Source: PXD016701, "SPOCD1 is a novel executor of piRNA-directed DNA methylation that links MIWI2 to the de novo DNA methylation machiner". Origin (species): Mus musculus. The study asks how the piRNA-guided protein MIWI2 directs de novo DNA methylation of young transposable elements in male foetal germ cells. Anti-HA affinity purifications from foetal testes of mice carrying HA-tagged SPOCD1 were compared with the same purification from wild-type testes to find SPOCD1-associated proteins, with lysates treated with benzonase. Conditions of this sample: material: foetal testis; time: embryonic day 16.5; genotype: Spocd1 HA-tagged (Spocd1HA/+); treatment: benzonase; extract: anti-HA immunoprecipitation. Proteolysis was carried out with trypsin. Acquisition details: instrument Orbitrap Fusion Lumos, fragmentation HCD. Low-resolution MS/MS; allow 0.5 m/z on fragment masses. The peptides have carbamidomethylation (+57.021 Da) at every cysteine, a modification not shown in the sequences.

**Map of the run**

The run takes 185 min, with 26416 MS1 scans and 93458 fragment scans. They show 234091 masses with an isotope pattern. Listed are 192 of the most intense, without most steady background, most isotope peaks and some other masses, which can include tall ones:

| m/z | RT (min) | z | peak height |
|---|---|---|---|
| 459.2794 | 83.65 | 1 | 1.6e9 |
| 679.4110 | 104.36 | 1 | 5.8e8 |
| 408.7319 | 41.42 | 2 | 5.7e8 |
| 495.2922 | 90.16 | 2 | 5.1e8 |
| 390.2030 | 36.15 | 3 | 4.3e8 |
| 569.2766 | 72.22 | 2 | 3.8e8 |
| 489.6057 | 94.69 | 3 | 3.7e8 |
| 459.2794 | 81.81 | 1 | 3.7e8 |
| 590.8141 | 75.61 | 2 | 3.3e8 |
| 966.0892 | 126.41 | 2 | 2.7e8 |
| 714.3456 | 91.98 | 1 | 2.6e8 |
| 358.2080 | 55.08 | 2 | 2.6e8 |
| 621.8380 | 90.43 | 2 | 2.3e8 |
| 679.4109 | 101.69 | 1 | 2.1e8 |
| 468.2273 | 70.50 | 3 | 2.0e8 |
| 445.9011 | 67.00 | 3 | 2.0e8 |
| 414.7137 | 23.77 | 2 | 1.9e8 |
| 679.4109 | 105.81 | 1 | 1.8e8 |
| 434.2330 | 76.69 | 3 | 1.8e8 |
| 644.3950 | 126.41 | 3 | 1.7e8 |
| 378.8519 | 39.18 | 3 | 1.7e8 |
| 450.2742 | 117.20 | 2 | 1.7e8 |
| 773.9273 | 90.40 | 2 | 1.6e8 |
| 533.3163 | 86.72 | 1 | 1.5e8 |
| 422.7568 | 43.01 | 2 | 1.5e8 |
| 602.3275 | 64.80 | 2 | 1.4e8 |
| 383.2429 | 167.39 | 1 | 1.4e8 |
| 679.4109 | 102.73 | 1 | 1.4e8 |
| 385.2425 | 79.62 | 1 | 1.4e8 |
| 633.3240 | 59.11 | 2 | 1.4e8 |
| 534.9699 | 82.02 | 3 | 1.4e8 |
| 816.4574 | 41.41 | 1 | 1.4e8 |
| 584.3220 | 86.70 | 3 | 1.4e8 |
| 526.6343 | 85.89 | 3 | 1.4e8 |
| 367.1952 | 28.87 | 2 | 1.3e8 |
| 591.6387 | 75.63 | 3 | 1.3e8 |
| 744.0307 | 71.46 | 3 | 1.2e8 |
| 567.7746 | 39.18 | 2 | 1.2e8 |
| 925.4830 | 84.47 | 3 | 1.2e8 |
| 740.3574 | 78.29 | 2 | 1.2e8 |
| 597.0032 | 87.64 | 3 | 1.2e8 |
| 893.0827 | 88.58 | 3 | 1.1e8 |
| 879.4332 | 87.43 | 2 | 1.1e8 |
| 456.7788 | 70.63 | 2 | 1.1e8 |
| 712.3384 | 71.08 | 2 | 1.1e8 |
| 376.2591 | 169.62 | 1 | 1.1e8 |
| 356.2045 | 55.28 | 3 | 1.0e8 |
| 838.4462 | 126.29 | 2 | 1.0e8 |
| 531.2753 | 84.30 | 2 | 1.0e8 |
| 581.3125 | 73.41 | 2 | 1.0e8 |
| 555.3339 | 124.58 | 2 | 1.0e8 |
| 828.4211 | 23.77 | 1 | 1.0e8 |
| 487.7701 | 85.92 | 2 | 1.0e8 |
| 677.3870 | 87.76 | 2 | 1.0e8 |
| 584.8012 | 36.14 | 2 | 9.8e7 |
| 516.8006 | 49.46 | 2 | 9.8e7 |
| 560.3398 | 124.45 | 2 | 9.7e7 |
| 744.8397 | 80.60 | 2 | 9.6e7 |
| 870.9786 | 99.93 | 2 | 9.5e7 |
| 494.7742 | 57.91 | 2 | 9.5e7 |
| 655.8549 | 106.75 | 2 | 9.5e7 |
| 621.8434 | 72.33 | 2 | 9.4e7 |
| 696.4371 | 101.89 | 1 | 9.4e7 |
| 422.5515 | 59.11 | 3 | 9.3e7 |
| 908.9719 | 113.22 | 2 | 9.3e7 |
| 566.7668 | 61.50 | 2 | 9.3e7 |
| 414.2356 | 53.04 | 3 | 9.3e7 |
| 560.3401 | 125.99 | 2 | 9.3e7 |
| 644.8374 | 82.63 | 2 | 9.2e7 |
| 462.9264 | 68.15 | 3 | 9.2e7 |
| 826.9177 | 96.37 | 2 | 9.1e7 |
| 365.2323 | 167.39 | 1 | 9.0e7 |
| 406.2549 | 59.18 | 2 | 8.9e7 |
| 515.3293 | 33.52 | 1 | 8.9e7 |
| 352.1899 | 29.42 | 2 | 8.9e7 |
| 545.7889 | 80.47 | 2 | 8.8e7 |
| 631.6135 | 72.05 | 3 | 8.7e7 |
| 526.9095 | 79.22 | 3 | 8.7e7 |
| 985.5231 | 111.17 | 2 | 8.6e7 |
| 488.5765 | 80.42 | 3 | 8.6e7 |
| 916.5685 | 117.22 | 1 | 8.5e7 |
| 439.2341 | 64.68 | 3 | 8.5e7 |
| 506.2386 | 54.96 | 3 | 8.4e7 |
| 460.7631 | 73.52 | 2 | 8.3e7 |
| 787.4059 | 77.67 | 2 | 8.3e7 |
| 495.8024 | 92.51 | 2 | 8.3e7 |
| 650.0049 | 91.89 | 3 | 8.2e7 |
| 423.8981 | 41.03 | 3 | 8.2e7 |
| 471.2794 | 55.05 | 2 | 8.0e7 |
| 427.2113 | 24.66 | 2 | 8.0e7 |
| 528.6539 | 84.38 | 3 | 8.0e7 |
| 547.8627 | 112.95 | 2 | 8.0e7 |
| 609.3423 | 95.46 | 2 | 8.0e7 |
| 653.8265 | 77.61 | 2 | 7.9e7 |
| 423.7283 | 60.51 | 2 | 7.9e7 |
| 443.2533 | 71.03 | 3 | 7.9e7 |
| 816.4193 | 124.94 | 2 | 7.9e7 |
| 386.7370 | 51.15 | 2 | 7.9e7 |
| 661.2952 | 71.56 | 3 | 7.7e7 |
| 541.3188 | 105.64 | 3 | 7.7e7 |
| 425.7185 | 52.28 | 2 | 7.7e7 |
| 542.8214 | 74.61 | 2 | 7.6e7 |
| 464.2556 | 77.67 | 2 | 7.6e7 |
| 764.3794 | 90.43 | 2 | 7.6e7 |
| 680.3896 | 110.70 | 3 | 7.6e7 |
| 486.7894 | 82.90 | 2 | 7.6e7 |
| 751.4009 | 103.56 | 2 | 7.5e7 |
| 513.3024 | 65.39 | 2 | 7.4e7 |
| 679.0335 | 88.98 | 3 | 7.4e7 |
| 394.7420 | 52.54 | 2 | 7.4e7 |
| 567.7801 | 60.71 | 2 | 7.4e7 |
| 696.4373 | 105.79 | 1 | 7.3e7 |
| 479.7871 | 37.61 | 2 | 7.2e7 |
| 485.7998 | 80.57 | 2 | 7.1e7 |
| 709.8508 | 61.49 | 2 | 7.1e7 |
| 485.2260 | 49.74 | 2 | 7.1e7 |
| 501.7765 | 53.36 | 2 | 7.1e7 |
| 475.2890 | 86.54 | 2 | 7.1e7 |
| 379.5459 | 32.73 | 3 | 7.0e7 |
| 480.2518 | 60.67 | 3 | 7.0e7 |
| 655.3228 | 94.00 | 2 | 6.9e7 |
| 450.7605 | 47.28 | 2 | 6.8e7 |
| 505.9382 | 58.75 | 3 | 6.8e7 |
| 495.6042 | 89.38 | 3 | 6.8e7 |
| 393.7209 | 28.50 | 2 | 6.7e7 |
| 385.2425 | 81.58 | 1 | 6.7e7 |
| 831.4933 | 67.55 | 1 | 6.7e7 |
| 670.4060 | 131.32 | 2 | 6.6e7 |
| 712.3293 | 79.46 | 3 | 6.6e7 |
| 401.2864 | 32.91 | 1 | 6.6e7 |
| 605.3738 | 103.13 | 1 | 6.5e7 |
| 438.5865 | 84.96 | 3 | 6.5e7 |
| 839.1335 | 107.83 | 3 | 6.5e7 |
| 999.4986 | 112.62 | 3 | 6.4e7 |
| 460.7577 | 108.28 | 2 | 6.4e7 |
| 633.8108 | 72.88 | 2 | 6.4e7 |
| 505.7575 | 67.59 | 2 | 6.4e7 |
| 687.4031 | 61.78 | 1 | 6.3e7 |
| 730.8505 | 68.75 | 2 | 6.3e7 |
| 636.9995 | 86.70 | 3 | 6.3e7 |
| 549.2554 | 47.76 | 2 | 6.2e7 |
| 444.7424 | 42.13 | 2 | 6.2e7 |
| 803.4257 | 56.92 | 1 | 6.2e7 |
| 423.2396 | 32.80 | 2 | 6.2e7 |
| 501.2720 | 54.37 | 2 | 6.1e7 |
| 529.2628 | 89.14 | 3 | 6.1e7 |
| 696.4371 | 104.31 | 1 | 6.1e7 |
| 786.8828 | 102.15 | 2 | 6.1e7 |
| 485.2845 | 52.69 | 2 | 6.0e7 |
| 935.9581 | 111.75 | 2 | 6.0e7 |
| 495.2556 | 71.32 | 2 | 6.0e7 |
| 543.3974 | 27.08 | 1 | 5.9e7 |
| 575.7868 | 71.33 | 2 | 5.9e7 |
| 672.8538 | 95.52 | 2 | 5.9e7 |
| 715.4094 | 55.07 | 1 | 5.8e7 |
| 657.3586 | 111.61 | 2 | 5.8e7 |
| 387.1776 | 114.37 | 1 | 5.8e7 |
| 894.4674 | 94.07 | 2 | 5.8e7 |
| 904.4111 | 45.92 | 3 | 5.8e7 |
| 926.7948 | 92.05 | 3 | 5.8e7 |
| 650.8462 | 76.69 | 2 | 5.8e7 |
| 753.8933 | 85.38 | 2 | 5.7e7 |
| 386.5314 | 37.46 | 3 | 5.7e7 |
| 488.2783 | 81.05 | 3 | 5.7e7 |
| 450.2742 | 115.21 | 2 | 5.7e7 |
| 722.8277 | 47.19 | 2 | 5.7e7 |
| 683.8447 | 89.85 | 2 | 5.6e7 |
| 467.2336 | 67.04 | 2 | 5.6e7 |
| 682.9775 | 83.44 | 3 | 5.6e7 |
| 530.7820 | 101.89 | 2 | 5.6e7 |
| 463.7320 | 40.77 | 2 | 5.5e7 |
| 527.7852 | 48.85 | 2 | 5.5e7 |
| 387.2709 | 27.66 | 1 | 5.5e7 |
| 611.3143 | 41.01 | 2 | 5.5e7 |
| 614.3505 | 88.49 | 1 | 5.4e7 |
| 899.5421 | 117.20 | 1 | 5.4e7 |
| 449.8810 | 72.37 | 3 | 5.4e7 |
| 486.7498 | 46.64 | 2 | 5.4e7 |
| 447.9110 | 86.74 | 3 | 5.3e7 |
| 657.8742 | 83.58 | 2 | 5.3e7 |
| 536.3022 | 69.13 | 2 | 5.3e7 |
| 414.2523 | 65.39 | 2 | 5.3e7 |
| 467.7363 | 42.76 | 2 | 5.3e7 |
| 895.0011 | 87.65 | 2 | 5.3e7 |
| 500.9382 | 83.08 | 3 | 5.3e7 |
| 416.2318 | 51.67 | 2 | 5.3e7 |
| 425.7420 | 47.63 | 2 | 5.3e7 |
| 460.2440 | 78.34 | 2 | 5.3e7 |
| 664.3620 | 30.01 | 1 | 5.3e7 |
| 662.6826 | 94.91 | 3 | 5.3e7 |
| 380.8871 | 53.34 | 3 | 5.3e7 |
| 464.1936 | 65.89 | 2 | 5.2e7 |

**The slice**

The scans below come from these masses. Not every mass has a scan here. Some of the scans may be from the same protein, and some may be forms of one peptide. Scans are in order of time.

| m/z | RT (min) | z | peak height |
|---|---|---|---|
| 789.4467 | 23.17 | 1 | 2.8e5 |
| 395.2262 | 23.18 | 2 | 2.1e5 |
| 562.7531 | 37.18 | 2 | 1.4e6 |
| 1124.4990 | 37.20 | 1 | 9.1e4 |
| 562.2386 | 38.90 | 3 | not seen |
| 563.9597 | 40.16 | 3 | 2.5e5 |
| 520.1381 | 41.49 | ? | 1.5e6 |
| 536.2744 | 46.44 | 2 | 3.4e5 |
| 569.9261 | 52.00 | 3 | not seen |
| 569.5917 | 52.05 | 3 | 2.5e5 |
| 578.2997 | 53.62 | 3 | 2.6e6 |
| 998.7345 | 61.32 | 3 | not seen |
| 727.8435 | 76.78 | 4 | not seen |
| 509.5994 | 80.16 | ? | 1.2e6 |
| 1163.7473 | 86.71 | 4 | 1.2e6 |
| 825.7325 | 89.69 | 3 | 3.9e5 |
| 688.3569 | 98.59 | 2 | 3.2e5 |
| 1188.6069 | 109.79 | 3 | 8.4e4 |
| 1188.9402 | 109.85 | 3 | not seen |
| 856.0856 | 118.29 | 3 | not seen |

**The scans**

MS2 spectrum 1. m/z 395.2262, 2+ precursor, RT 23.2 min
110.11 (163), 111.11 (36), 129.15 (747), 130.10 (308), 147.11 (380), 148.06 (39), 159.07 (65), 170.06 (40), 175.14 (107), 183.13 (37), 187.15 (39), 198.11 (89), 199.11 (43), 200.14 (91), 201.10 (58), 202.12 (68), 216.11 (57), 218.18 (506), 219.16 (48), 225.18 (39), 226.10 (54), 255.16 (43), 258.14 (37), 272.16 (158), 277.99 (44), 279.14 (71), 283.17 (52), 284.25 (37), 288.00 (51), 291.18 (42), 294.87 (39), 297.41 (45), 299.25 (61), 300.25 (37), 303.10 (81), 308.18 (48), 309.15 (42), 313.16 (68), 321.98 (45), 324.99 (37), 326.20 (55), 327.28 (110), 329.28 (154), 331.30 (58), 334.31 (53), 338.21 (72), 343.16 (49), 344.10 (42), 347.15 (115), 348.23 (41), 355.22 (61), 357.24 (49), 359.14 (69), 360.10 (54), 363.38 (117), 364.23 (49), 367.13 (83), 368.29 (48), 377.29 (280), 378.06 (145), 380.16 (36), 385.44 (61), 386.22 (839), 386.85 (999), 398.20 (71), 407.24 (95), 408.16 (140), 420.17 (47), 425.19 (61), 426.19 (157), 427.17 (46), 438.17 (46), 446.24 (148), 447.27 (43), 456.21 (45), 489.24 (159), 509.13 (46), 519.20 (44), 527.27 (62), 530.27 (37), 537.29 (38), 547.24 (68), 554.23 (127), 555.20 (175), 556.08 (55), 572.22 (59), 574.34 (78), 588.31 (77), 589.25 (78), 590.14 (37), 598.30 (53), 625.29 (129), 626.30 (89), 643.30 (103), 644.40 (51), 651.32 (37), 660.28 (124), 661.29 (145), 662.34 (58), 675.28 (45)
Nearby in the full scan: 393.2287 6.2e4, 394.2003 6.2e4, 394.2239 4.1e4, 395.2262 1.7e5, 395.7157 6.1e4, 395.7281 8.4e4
Fragment ions:
- y1, 147.11
- y2, 218.18
- y3, 347.15
- y4, 446.24
- y5, 574.34
- y6, 661.29
- b2, 216.11
- b5, 572.22
- b6, 643.30
- y1-H2O, 129.15
- y2-H2O, 200.14
- b2-H2O, 198.11
- b3-H2O, 326.20
- b4-H2O, 425.19
- b4-NH3, 426.19
- b5-H2O, 554.23
- b5-NH3, 555.20
- b6-H2O, 625.29
- prec-H2O^2, 386.22
- b4-NH3 isotope, 427.17
- y4 isotope, 447.27
- b5-NH3 isotope, 556.08
- y6 isotope, 662.34
Candidate: QSKVEAK
Confidence: secure

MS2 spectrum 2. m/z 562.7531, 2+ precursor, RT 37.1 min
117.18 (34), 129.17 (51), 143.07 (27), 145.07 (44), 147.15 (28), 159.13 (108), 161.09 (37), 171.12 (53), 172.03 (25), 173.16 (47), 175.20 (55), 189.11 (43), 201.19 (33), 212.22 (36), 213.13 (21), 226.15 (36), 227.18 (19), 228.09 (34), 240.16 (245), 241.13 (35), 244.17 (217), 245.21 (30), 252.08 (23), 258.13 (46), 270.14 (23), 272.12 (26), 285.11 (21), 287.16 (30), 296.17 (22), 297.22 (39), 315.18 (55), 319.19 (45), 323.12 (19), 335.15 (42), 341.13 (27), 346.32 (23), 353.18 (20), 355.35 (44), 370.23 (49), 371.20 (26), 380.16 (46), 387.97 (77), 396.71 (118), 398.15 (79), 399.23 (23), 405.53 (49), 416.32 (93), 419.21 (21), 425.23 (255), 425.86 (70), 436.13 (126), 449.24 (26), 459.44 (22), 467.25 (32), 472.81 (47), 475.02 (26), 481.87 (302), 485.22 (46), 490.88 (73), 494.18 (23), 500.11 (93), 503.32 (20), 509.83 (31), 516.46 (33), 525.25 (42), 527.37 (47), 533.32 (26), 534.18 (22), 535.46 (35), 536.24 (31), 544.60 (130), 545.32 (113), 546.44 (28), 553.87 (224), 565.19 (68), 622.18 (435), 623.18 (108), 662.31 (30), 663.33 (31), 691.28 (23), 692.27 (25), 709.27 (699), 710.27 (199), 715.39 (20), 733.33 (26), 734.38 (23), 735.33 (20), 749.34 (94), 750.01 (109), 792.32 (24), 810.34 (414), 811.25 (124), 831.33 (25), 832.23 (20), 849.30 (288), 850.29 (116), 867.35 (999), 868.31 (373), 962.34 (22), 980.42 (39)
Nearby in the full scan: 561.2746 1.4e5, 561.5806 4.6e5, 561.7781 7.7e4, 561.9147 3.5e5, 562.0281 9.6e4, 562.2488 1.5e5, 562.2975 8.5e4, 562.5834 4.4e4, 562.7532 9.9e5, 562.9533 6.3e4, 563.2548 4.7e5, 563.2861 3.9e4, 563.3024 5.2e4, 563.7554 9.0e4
Fragment ions:
- y1, 175.20
- y2, 335.15
- y3, 436.13
- y4, 565.19
- y5, 622.18
- y6, 709.27
- y7, 810.34
- y8, 867.35
- y9, 980.42
- b2, 145.07
- b3, 258.13
- b4, 315.18
- b5, 416.32
- b6, 503.32
- y6-H2O, 691.28
- y6-NH3, 692.27
- y7-H2O, 792.32
- y7-H2O^2, 396.71
- y8-H2O, 849.30
- y8-H2O^2, 425.23
- y9-H2O^2, 481.87
- b3-H2O, 240.16
- b4-H2O, 297.22
- b5-H2O, 398.15
- b6-H2O, 485.22
- a4, 287.16
- prec-H2O^2, 553.87
- b5-H2O isotope, 399.23
- y5 isotope, 623.18
- y6 isotope, 710.27
- y7 isotope, 811.25
- y8 isotope, 868.31
Candidate: GSLGTSGETCR
Confidence: secure

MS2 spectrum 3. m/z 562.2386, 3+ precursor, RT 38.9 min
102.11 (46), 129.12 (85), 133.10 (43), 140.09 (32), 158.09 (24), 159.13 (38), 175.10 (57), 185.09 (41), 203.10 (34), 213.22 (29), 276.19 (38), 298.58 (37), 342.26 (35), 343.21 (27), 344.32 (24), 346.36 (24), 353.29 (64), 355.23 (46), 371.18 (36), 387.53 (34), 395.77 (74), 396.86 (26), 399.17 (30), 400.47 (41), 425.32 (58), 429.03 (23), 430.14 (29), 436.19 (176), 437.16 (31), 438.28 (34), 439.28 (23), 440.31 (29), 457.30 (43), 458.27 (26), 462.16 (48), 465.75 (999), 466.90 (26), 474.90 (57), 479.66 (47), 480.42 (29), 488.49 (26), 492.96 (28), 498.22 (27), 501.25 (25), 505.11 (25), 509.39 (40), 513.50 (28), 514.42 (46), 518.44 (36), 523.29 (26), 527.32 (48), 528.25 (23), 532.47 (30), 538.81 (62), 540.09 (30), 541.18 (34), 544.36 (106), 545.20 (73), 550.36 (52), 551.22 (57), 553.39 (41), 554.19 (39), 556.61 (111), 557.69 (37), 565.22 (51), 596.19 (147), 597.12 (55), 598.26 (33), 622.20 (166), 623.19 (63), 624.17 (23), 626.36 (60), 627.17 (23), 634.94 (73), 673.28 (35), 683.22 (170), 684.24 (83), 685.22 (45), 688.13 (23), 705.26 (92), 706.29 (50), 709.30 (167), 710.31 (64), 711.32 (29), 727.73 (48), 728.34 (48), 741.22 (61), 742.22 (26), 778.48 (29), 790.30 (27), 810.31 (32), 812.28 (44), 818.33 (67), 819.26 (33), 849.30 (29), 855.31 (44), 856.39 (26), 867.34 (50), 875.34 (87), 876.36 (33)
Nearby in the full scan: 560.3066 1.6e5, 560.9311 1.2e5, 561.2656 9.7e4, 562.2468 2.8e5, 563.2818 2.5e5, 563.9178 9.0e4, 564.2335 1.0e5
Relative to scan 2, this peptide measures about 560.20 Da heavier. Shared peaks include scan 2's y1, y3, y4, y5, y6, y7 and y8. Shifted by that mass: scan 2's b2 to 705.26 (b6 here), b3 to 818.33 (b7 here), b4 to 875.34 (b8 here).
Fragment ions:
- y1, 175.10
- y3, 436.19
- y4, 565.22
- y5, 622.20
- y6, 709.30
- y7, 810.31
- y8, 867.34
- b6, 705.26
- b7, 818.33
- b8, 875.34
- prec-H2O^3, 556.61
- y3 isotope, 437.16
- y5 isotope, 623.19
- b6 isotope, 706.29
- y6 isotope, 710.31
- b7 isotope, 819.26
- b8 isotope, 876.36
Candidate: CDERGSLGTSGETCR
Confidence: secure

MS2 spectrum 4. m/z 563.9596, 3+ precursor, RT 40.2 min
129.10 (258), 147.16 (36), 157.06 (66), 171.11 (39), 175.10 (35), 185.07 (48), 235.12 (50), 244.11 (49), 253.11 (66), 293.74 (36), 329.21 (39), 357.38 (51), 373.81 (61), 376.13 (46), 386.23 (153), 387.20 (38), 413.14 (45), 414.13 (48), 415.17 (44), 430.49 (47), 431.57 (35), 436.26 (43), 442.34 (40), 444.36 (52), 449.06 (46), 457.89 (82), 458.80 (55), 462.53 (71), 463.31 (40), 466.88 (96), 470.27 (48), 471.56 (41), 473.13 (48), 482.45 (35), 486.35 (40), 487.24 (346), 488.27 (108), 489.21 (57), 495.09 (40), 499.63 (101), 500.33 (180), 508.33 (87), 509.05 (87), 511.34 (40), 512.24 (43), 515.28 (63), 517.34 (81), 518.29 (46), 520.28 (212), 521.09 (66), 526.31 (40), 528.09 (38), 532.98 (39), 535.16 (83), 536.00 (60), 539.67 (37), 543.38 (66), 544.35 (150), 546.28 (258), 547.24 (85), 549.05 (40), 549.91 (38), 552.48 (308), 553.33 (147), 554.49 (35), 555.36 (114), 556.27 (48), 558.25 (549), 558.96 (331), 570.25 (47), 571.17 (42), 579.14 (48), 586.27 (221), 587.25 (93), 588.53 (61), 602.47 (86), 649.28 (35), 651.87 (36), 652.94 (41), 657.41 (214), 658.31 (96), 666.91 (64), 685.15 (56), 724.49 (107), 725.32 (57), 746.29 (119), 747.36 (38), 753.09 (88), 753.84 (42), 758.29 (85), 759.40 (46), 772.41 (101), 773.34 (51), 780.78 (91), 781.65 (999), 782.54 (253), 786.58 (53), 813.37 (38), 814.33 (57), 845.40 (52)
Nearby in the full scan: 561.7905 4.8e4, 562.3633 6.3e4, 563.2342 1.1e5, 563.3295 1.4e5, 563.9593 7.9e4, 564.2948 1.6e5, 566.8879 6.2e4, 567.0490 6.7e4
Fragment ions:
- y4, 386.23
- y5, 487.24
- y6, 586.27
- y7, 657.41
- y14^2, 753.09
- y15^2, 781.65
- b8^2, 466.88
- b9^2, 517.34
- b10^2, 552.48
- b8-H2O^2, 457.89
- b9-H2O^2, 508.33
- b11^2 or b5, 602.47
- y8 or b15^2, 758.29
- prec-H2O^3, 558.25
- y4 isotope, 387.20
- y6 isotope, 587.25
- y7 isotope, 658.31
Candidate: KGYRPENSTAVTGGPR
Confidence: secure

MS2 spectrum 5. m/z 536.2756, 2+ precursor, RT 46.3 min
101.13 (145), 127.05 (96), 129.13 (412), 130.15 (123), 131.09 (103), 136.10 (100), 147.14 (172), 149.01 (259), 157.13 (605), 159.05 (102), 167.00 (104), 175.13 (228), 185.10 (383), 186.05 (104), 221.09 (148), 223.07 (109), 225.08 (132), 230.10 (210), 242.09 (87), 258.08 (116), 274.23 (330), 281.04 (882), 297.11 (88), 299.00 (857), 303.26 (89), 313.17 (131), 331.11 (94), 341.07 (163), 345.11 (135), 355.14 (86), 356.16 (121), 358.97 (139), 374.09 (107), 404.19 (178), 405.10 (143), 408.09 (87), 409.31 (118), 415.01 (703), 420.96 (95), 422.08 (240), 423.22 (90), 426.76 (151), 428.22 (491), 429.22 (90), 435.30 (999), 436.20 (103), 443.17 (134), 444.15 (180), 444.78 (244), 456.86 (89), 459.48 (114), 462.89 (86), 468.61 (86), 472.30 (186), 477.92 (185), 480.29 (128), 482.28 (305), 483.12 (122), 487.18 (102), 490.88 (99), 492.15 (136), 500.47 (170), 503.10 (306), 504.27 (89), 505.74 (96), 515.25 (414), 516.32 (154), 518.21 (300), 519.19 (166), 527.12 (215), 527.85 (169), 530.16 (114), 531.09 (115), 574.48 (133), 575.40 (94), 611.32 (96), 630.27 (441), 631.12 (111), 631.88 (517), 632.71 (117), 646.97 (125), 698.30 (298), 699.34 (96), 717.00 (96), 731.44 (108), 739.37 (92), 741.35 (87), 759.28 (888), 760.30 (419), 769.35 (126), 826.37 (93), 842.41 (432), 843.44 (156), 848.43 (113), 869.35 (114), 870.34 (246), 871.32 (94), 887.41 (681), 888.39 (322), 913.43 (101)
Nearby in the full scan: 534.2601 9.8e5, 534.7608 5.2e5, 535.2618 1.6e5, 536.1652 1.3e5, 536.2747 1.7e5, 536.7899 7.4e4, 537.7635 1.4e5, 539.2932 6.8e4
Fragment ions:
- y1, 175.13
- y2, 274.23
- y3, 331.11
- y4, 428.22
- y5, 515.25
- y6, 630.27
- y7, 759.28
- y8, 887.41
- b2, 185.10
- b3, 313.17
- b7, 741.35
- y8-NH3, 870.34
- b2-H2O, 167.00
- a2, 157.13
- y4 isotope, 429.22
- y5 isotope, 516.32
- y6 isotope, 631.12
- y7 isotope, 760.30
- y8-NH3 isotope, 871.32
- y8 isotope, 888.39
Candidate: ALQEDSPGVR
Confidence: secure

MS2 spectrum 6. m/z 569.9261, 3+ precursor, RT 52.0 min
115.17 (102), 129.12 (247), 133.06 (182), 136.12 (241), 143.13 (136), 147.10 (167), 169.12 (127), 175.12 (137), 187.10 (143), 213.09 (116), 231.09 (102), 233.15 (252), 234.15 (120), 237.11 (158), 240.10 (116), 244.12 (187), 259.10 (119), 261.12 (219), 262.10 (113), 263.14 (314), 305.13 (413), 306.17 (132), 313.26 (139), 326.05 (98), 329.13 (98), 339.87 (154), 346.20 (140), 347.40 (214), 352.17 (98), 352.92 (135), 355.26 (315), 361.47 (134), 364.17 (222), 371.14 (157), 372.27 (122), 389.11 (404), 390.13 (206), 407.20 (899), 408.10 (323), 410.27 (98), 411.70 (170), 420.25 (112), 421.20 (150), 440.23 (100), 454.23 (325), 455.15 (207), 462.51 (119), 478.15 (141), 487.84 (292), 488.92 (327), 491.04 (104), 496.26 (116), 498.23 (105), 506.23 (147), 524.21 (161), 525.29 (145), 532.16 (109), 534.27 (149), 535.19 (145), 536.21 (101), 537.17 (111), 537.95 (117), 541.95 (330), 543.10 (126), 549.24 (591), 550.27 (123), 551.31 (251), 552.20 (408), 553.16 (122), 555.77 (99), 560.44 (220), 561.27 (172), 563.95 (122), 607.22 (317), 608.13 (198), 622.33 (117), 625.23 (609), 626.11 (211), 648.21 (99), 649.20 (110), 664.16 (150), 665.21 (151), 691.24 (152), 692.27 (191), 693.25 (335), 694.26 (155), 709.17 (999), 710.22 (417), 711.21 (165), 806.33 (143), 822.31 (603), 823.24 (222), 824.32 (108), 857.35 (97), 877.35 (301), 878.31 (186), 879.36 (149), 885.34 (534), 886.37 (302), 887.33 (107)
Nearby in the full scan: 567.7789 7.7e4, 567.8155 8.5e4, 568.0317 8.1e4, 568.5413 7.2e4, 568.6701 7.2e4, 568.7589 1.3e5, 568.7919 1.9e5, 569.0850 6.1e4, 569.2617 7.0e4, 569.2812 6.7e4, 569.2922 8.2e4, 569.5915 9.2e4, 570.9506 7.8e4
Fragment ions:
- y1, 147.10
- y3, 364.17
- y5, 549.24
- y6, 709.17
- y6^2, 355.26
- y7, 822.31
- y7^2, 411.70
- y9^2, 541.95
- b2, 237.11
- b5, 524.21
- b6, 625.23
- b6^2, 313.26
- b8, 885.34
- y5-NH3, 532.16
- y6-H2O, 691.24
- b5-H2O, 506.23
- b6-H2O, 607.22
- y5 isotope, 550.27
- b6 isotope, 626.11
- y6 isotope, 710.22
- y7 isotope, 823.24
- b8 isotope, 886.37
Candidate: VHTGETPYLCGQCGK at M+1
Confidence: secure

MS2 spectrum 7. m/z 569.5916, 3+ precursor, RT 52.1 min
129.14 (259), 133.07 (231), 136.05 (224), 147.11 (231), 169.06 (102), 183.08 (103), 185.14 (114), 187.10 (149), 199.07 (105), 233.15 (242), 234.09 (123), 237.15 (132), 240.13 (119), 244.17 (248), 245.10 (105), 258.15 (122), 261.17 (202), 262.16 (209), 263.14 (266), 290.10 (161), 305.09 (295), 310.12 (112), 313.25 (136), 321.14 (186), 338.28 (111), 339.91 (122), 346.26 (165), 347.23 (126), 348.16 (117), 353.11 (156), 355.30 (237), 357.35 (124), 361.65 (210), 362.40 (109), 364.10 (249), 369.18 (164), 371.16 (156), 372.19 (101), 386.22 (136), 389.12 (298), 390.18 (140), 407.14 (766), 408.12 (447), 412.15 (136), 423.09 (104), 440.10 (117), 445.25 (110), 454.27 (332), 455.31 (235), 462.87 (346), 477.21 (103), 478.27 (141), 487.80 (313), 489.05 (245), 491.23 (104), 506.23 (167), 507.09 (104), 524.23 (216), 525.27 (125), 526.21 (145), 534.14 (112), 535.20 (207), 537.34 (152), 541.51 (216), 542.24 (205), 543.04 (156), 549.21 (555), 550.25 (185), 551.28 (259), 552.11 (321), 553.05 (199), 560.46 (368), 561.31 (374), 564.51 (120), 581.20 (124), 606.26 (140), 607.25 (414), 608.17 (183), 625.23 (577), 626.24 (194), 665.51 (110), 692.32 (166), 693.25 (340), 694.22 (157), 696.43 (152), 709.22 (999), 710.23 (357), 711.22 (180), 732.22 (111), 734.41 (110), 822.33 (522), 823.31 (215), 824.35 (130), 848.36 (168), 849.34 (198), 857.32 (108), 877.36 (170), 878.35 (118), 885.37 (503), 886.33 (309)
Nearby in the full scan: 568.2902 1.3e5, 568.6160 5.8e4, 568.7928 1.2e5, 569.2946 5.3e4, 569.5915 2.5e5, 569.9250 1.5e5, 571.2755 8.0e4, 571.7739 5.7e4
Fragment ions:
- y1, 147.11
- y3, 364.10
- y5, 549.21
- y6, 709.22
- y7, 822.33
- b2, 237.15
- b5, 524.23
- b6, 625.23
- b6^2, 313.25
- b7^2, 361.65
- b8, 885.37
- y2-NH3, 187.10
- b5-H2O, 506.23
- b6-H2O, 607.25
- a3, 310.12
- imm(Y), 136.05
- y5 isotope, 550.25
- b6-H2O isotope, 608.17
- b6 isotope, 626.24
- y6 isotope, 710.23
- y7 isotope, 823.31
- b8 isotope, 886.33
Candidate: VHTGETPYLCGQCGK
Confidence: secure

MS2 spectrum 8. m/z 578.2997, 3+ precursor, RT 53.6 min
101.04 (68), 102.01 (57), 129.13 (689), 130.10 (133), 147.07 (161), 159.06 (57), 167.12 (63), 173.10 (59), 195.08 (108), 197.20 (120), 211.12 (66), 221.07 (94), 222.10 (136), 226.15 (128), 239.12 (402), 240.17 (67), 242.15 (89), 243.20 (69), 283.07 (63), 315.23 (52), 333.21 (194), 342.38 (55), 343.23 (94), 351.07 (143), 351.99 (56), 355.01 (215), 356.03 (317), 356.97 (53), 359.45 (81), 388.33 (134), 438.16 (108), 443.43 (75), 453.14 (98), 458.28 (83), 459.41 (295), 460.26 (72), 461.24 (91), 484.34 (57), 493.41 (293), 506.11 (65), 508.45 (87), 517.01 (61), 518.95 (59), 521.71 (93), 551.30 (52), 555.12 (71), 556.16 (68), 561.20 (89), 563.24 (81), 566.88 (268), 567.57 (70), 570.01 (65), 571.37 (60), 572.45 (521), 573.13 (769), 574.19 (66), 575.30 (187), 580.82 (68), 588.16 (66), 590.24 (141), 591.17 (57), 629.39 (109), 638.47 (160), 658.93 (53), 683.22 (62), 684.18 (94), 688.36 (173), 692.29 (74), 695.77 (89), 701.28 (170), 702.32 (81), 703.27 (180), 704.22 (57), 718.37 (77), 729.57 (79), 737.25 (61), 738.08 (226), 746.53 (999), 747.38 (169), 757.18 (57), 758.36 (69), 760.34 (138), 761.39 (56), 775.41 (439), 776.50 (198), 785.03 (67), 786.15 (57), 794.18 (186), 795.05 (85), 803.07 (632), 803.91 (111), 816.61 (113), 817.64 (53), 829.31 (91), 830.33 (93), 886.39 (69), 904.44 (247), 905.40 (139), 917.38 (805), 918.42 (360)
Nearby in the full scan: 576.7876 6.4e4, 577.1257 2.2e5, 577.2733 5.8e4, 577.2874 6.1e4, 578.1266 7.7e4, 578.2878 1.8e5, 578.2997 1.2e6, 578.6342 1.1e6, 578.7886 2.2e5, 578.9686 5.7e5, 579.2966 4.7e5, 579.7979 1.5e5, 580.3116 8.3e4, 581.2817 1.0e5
Fragment ions:
- y1, 147.07
- y2, 333.21
- y3, 461.24
- y4, 575.30
- y5, 688.36
- y6, 775.41
- y6^2, 388.33
- y7, 904.44
- y9^2, 580.82
- y10^2, 638.47
- y11^2, 695.77
- y12^2, 746.53
- y13^2, 803.07
- b2, 242.15
- b3, 343.23
- b4, 458.28
- b5, 573.13
- b6, 701.28
- b7, 829.31
- y1-H2O, 129.13
- y6-NH3, 758.36
- y7-H2O, 886.39
- a1, 101.04
- prec-H2O^3, 572.45
- imm(W), 159.06
- b5 isotope, 574.19
- b6 isotope, 702.32
- y6 isotope, 776.50
- y7 isotope, 905.40
Candidate: KITDDQQESLNKWK
Confidence: secure

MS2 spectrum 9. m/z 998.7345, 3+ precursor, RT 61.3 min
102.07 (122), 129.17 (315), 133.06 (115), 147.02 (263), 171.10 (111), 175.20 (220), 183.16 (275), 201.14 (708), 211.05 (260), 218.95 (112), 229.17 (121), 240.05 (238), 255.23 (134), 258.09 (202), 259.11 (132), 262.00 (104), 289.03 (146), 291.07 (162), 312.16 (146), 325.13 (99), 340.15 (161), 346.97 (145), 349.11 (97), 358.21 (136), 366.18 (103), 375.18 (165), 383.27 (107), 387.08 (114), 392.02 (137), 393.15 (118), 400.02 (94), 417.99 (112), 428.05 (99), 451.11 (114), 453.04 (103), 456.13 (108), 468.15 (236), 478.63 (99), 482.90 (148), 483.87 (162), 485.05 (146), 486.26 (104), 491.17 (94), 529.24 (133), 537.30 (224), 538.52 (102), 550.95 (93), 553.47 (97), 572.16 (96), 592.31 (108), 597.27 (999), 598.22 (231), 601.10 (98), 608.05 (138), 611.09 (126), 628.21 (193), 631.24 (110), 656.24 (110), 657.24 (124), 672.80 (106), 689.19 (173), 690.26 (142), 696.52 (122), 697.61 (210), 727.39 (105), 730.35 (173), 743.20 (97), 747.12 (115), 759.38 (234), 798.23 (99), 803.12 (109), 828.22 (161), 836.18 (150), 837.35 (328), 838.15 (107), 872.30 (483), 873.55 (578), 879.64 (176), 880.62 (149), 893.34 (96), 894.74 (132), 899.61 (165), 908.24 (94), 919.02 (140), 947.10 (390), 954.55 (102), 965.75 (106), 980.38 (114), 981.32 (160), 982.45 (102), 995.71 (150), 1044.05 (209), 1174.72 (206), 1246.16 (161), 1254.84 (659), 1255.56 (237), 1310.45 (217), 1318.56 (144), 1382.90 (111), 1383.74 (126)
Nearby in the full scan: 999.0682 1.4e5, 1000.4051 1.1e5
Fragment ions:
- y1, 175.20
- y5, 597.27
- y7, 872.30
- y16^2, 947.10
- y18^2, 1044.05
- y20^2, 1174.72
- y21^2, 1254.84
- y22^2, 1318.56
- b2, 229.17
- b3, 358.21
- y2-H2O, 258.09
- y22-H2O^3, 873.55
- b3-H2O, 340.15
- b4-H2O, 468.15
- b5-H2O, 628.21
- a1, 102.07
- a2, 201.14
- y5 isotope, 598.22
Candidate: EVEQCTCPPGYRGPSCQDCDTGYTR at M+1
Confidence: probable

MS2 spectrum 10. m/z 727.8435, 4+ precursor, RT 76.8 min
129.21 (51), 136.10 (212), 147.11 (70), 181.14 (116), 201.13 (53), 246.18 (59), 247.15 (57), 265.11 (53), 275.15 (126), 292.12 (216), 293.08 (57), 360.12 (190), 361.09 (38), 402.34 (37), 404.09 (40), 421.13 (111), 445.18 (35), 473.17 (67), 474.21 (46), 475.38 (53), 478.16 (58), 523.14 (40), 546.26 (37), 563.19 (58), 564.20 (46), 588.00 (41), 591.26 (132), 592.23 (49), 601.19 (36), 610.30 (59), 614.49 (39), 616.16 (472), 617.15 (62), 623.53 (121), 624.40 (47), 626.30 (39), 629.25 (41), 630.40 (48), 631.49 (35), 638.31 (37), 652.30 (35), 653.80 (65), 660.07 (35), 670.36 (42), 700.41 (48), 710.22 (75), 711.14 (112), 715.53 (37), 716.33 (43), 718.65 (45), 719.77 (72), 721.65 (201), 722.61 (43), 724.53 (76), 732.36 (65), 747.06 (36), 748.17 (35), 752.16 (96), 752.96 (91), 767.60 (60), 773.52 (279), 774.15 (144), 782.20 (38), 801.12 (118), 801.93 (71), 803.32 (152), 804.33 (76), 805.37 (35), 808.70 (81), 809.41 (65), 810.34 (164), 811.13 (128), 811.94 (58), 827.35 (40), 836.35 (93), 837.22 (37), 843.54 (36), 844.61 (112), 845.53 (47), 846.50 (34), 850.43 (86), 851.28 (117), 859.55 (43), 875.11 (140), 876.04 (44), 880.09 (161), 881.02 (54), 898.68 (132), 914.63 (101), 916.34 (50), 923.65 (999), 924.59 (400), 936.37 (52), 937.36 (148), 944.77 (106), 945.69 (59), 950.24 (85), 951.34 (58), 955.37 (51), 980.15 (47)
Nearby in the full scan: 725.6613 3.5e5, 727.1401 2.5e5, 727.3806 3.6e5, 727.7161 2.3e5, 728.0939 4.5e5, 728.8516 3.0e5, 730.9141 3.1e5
Fragment ions:
- y1, 147.11
- y2, 246.18
- y10^2, 623.53
- y14^2, 810.34
- y15^2, 875.11
- y16^2, 923.65
- b2, 292.12
- b4, 478.16
- b5, 591.26
- b7, 803.32
- b8, 950.24
- y16-H2O^2, 914.63
- b2-NH3, 275.15
- y5 or y16^3, 616.16
- imm(Y), 136.10
- b5 isotope, 592.23
- b7 isotope, 804.33
- b8 isotope, 951.34
Candidate: YQADIPDM(ox)LPEGDSDEREQSKLEVK
Confidence: secure

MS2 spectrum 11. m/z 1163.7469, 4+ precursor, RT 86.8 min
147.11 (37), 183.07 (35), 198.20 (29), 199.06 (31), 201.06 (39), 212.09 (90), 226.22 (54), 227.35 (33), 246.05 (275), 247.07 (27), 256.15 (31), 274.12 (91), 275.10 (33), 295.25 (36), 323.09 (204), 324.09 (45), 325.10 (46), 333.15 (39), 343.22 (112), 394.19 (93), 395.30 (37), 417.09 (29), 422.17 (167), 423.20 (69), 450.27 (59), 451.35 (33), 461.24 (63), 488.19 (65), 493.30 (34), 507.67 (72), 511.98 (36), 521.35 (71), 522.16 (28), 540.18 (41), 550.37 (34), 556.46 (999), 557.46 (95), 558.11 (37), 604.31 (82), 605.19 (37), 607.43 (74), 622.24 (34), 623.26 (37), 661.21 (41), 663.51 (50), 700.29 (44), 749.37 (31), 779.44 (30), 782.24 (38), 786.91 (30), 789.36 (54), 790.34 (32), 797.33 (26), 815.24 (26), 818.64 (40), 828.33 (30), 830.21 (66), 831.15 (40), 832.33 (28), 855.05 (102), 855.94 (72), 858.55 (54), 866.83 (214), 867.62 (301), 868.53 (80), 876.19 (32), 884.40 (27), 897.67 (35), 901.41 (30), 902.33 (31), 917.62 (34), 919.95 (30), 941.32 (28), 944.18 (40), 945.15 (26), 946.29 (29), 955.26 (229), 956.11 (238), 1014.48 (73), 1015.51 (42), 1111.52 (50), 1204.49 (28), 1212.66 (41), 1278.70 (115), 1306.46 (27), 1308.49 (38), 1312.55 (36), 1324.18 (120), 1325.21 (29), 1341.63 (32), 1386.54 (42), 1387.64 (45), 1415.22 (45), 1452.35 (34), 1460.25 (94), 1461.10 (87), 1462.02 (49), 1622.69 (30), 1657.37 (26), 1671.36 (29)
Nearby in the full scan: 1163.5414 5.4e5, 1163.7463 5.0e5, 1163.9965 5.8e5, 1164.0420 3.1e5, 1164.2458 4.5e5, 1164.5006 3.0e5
Fragment ions:
- y3, 333.15
- y4, 461.24
- y7, 789.36
- y8, 917.62
- y9, 1014.48
- y10, 1111.52
- y10^2, 556.46
- y11, 1212.66
- y16^2, 866.83
- b2, 274.12
- b14^2, 855.05
- b20^2, 1204.49
- b22^2, 1306.46
- b23^2, 1386.54
- b2-H2O, 256.15
- b8-H2O, 955.26
- a2, 246.05
- a3, 343.22
- b24^2 or y38^3, 1460.25
- y7 isotope, 790.34
- y9 isotope, 1015.51
Candidate: CIPASFHCDEESDCPDRSDEFGCM(ox)PPQVVTPPQQSIQASR at M+1
Confidence: probable

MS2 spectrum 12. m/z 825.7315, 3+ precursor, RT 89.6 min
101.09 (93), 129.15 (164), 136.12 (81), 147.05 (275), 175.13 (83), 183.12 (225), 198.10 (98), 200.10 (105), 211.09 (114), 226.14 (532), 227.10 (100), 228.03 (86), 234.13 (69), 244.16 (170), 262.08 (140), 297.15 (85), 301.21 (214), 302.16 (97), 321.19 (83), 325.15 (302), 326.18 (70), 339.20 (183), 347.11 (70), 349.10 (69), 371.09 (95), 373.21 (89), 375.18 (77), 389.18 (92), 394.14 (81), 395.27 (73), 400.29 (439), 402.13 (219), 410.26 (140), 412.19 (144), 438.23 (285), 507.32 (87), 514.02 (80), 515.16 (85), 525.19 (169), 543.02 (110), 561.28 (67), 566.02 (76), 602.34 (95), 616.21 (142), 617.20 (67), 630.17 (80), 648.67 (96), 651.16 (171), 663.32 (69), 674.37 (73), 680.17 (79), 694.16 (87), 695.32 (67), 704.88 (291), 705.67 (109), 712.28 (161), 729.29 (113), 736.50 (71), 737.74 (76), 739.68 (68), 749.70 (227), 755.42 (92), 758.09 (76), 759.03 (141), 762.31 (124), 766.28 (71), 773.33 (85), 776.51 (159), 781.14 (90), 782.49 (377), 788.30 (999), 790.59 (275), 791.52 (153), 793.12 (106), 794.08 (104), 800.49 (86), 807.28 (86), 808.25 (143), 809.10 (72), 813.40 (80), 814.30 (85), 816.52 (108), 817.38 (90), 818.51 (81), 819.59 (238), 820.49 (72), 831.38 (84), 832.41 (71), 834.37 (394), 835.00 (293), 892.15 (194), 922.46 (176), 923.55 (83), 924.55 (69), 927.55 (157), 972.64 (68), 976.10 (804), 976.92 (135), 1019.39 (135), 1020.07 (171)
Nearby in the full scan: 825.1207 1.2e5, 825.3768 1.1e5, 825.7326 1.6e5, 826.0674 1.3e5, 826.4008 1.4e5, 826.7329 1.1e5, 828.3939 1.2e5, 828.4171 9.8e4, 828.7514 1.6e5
Fragment ions:
- y1, 147.05
- y2, 244.16
- y3, 301.21
- y4, 400.29
- y5, 515.16
- y6, 602.34
- y12^2, 704.88
- y13^2, 762.31
- y15^2, 834.37
- y16^2, 892.15
- y17^2, 927.55
- y18^2, 976.10
- y19^2, 1019.39
- y22^3, 788.30
- b2, 211.09
- b3, 339.20
- b4, 438.23
- y2-H2O, 226.14
- y8-NH3, 813.40
- b3-H2O, 321.19
- b5-H2O, 507.32
- b14-H2O^2, 736.50
- a2, 183.12
- imm(Y), 136.12
Candidate: LPQVSPADSGDYVCRVESDVGPK
Confidence: secure

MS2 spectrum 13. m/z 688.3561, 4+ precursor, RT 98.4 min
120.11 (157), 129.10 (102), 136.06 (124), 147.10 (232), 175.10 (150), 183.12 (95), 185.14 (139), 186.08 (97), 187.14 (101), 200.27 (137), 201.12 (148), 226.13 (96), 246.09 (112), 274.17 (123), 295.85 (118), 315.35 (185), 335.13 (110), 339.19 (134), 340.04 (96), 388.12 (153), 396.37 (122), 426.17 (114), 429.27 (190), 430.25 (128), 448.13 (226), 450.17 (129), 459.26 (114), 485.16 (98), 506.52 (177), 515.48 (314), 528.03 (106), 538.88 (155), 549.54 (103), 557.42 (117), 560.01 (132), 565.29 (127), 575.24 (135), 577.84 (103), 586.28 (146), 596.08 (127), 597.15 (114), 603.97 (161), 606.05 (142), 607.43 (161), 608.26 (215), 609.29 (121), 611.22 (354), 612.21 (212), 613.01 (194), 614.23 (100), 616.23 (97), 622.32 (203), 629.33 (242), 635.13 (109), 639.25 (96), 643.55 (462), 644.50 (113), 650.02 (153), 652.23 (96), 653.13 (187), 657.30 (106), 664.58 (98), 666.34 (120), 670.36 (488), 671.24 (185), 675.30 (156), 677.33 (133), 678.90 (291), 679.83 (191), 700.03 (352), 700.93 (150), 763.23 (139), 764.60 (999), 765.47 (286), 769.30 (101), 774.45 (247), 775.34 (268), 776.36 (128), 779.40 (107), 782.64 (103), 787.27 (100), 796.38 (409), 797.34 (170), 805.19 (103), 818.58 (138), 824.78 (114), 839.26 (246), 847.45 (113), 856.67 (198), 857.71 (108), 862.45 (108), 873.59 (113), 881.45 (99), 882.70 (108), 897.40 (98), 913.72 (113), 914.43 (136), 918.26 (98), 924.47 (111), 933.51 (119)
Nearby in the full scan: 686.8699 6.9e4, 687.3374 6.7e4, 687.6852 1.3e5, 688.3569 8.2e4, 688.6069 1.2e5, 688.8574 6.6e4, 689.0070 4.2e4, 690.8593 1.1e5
Fragment ions:
- y1, 175.10
- y2, 335.13
- y3, 448.13
- y4, 611.22
- y6, 796.38
- y7, 924.47
- b4, 450.17
- b5, 565.29
- b6, 622.32
- b12^2, 643.55
- b13^2, 700.03
- b14^2, 764.60
- b16^2, 856.67
- imm(Y), 136.06
- y6 isotope, 797.34
Candidate: AQIHN(deam)GILRLPAIEPSDQGQYLCR
Confidence: probable

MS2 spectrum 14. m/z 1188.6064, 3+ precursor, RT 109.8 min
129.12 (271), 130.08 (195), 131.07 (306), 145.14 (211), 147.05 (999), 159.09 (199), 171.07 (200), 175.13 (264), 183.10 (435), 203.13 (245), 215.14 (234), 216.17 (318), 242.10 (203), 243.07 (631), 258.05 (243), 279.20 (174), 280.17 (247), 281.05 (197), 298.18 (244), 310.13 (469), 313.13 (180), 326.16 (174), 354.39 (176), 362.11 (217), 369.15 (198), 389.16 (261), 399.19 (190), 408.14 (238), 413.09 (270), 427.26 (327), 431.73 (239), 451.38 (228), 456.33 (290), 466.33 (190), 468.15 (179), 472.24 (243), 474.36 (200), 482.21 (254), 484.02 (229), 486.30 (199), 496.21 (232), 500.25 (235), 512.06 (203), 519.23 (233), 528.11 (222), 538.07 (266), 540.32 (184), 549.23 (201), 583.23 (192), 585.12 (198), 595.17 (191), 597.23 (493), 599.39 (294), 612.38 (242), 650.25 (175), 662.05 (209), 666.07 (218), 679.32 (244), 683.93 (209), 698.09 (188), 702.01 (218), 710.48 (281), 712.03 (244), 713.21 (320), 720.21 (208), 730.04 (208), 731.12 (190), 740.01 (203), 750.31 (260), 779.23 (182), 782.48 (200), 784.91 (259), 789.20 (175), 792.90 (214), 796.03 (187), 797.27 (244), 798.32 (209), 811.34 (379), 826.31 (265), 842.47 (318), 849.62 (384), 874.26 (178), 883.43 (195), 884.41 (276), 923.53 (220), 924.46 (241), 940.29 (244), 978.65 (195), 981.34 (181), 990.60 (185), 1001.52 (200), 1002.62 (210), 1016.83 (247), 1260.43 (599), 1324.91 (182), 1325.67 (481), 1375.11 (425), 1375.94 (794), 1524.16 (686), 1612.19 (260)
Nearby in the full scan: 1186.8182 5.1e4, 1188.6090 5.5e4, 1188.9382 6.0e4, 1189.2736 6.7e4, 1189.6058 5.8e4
Fragment ions:
- y1, 147.05
- y2, 310.13
- y3, 496.21
- y4, 597.23
- y6, 811.34
- y22^2, 1260.43
- y23^2, 1324.91
- y24^2, 1375.11
- y27^2, 1524.16
- b2, 243.07
- b4^2, 216.17
- b3-H2O, 326.16
- a2, 215.14
- y5 or y12^2, 710.48
- imm(W), 159.09
Candidate: IETSSPTVTEGQTLDLNCVVVGRPQATITWYK
Confidence: probable

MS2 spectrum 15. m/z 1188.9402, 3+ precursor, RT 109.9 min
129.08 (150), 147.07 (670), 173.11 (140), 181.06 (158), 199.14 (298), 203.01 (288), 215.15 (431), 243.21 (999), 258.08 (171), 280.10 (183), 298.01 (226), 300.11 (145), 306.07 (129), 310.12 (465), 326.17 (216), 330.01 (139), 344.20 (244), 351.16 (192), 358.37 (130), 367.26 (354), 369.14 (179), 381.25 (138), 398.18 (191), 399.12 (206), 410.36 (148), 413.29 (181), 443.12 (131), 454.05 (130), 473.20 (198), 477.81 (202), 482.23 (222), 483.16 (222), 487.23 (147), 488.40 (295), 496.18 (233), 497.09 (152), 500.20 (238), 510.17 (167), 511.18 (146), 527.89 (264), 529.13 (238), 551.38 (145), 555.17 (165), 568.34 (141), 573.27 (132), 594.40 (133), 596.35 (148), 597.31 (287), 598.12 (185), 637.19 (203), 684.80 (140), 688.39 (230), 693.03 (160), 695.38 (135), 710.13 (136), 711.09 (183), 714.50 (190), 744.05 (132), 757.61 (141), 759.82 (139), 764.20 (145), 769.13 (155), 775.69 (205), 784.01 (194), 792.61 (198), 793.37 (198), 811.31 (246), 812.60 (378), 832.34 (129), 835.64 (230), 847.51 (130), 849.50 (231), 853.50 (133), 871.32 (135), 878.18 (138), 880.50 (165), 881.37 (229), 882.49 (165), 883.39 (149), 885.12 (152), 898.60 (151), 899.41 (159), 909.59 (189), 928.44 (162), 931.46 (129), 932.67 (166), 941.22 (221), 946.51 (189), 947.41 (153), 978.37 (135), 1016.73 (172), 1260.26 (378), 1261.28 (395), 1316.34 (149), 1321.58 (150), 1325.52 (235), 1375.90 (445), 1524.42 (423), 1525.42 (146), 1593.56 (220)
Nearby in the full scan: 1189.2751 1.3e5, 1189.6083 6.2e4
Fragment ions:
- y1, 147.07
- y2, 310.12
- y3, 496.18
- y4, 597.31
- y6, 811.31
- y16^2, 946.51
- y22^2, 1260.26
- b2, 243.21
- b3, 344.20
- y1-H2O, 129.08
- y6-H2O, 793.37
- b3-H2O, 326.17
- b5-H2O, 500.20
- b17-H2O^2, 885.12
- a2, 215.15
Candidate: IETSSPTVTEGQTLDLNCVVVGRPQATITWYK at M+1
Confidence: favoured
Close rivals: IETSSPTVTEGQTLDLNCVVVGRPQ(deam)ATITWYK - outside chance
The 1 Da shift has two readings: isotope or deamidation.

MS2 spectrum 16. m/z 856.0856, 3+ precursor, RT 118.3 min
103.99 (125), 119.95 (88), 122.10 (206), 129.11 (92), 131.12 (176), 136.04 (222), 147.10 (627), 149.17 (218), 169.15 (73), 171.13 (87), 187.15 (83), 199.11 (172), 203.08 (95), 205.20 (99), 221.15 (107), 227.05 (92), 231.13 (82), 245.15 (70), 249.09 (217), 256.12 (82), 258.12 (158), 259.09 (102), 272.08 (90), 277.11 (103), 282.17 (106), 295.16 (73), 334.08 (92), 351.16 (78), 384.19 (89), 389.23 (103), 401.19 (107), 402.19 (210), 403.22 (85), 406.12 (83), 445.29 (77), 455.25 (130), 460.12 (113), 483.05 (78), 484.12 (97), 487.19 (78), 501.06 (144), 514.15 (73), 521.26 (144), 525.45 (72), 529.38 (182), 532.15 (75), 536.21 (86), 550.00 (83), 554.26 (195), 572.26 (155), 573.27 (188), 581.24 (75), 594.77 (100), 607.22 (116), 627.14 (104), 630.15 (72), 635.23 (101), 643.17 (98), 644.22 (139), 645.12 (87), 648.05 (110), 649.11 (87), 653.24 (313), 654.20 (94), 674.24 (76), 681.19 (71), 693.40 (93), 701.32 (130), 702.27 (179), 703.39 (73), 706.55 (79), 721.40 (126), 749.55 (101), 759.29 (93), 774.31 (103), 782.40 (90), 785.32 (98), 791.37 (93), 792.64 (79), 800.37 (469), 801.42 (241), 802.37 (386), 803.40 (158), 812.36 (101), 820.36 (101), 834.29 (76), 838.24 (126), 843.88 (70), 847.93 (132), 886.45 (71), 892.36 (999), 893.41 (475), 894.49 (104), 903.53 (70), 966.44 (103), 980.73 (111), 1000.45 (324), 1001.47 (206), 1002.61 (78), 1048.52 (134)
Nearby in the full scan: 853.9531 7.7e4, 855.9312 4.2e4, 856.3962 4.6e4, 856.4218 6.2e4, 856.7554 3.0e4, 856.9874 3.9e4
Fragment ions:
- y1, 147.10
- y4, 521.26
- y7, 802.37
- y8, 903.53
- y9, 1000.45
- b7, 554.26
- b8, 653.24
- b9, 800.37
- b12^2, 594.77
- b13^2, 630.15
- b14^2, 674.24
- b15^2, 702.27
- y7-NH3, 785.32
- y8-NH3, 886.45
- b7-H2O, 536.21
- b9-H2O, 782.40
- a2, 169.15
- a5, 384.19
- a6, 455.25
- imm(M), 103.99
- imm(F), 119.95
- imm(Y), 136.04
- b9 isotope, 801.42
- y7 isotope, 803.40
- y9 isotope, 1001.47
Candidate: VPAGSAAVFPCMASGYPTPAITWSK
Confidence: probable

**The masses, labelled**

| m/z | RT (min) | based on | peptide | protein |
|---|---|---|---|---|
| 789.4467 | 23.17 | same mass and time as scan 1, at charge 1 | QSKVEAK | Ssb |
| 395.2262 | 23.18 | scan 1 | QSKVEAK | Ssb |
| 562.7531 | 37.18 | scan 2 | GSLGTSGETCR | Hspg2 |
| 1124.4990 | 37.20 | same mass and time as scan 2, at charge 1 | GSLGTSGETCR | Hspg2 |
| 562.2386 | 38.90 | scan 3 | CDERGSLGTSGETCR | Hspg2 |
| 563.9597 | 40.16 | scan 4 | KGYRPENSTAVTGGPR | Ascc2 |
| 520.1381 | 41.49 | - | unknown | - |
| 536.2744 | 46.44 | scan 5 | ALQEDSPGVR | Znf32 |
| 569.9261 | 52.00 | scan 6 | VHTGETPYLCGQCGK at M+1 | Znf32 |
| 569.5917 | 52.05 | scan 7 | VHTGETPYLCGQCGK | Znf32 |
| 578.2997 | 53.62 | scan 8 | KITDDQQESLNKWK | Ssb |
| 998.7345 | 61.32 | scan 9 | EVEQCTCPPGYRGPSCQDCDTGYTR at M+1 | Hspg2 |
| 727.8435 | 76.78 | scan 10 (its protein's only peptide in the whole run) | YQADIPDM(ox)LPEGDSDEREQSKLEVK | Mta3 (rests on one peptide) |
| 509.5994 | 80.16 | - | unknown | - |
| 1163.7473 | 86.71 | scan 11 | CIPASFHCDEESDCPDRSDEFGCM(ox)PPQVVTPPQQSIQASR at M+1 | Hspg2 |
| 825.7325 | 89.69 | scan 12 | LPQVSPADSGDYVCRVESDVGPK | a variant or close relative of Hspg2 |
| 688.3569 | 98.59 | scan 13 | AQIHN(deam)GILRLPAIEPSDQGQYLCR | Hspg2 |
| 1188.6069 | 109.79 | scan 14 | IETSSPTVTEGQTLDLNCVVVGRPQATITWYK | a variant or close relative of Hspg2 |
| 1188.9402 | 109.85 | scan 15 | IETSSPTVTEGQTLDLNCVVVGRPQATITWYK at M+1 (uncertain) | a variant or close relative of Hspg2 |
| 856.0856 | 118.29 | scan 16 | VPAGSAAVFPCMASGYPTPAITWSK | Hspg2 |

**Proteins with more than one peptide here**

- Scans 1 and 8: 2 peptides of Lupus La protein homolog (Ssb, P32067). These scans cover residues 198-204 and 316-329 of its 415 residues.
- Scans 2, 3, 9, 11, 12, 13, 14, 15 and 16: 8 peptides of Basement membrane-specific heparan sulfate proteoglycan core protein (Hspg2, Q05793) or of its close relatives.
- Scans 5, 6 and 7: 2 peptides of Zinc finger protein 32 (Znf32, Q80V23). These scans cover residues 63-72 and 237-251 of its 272 residues.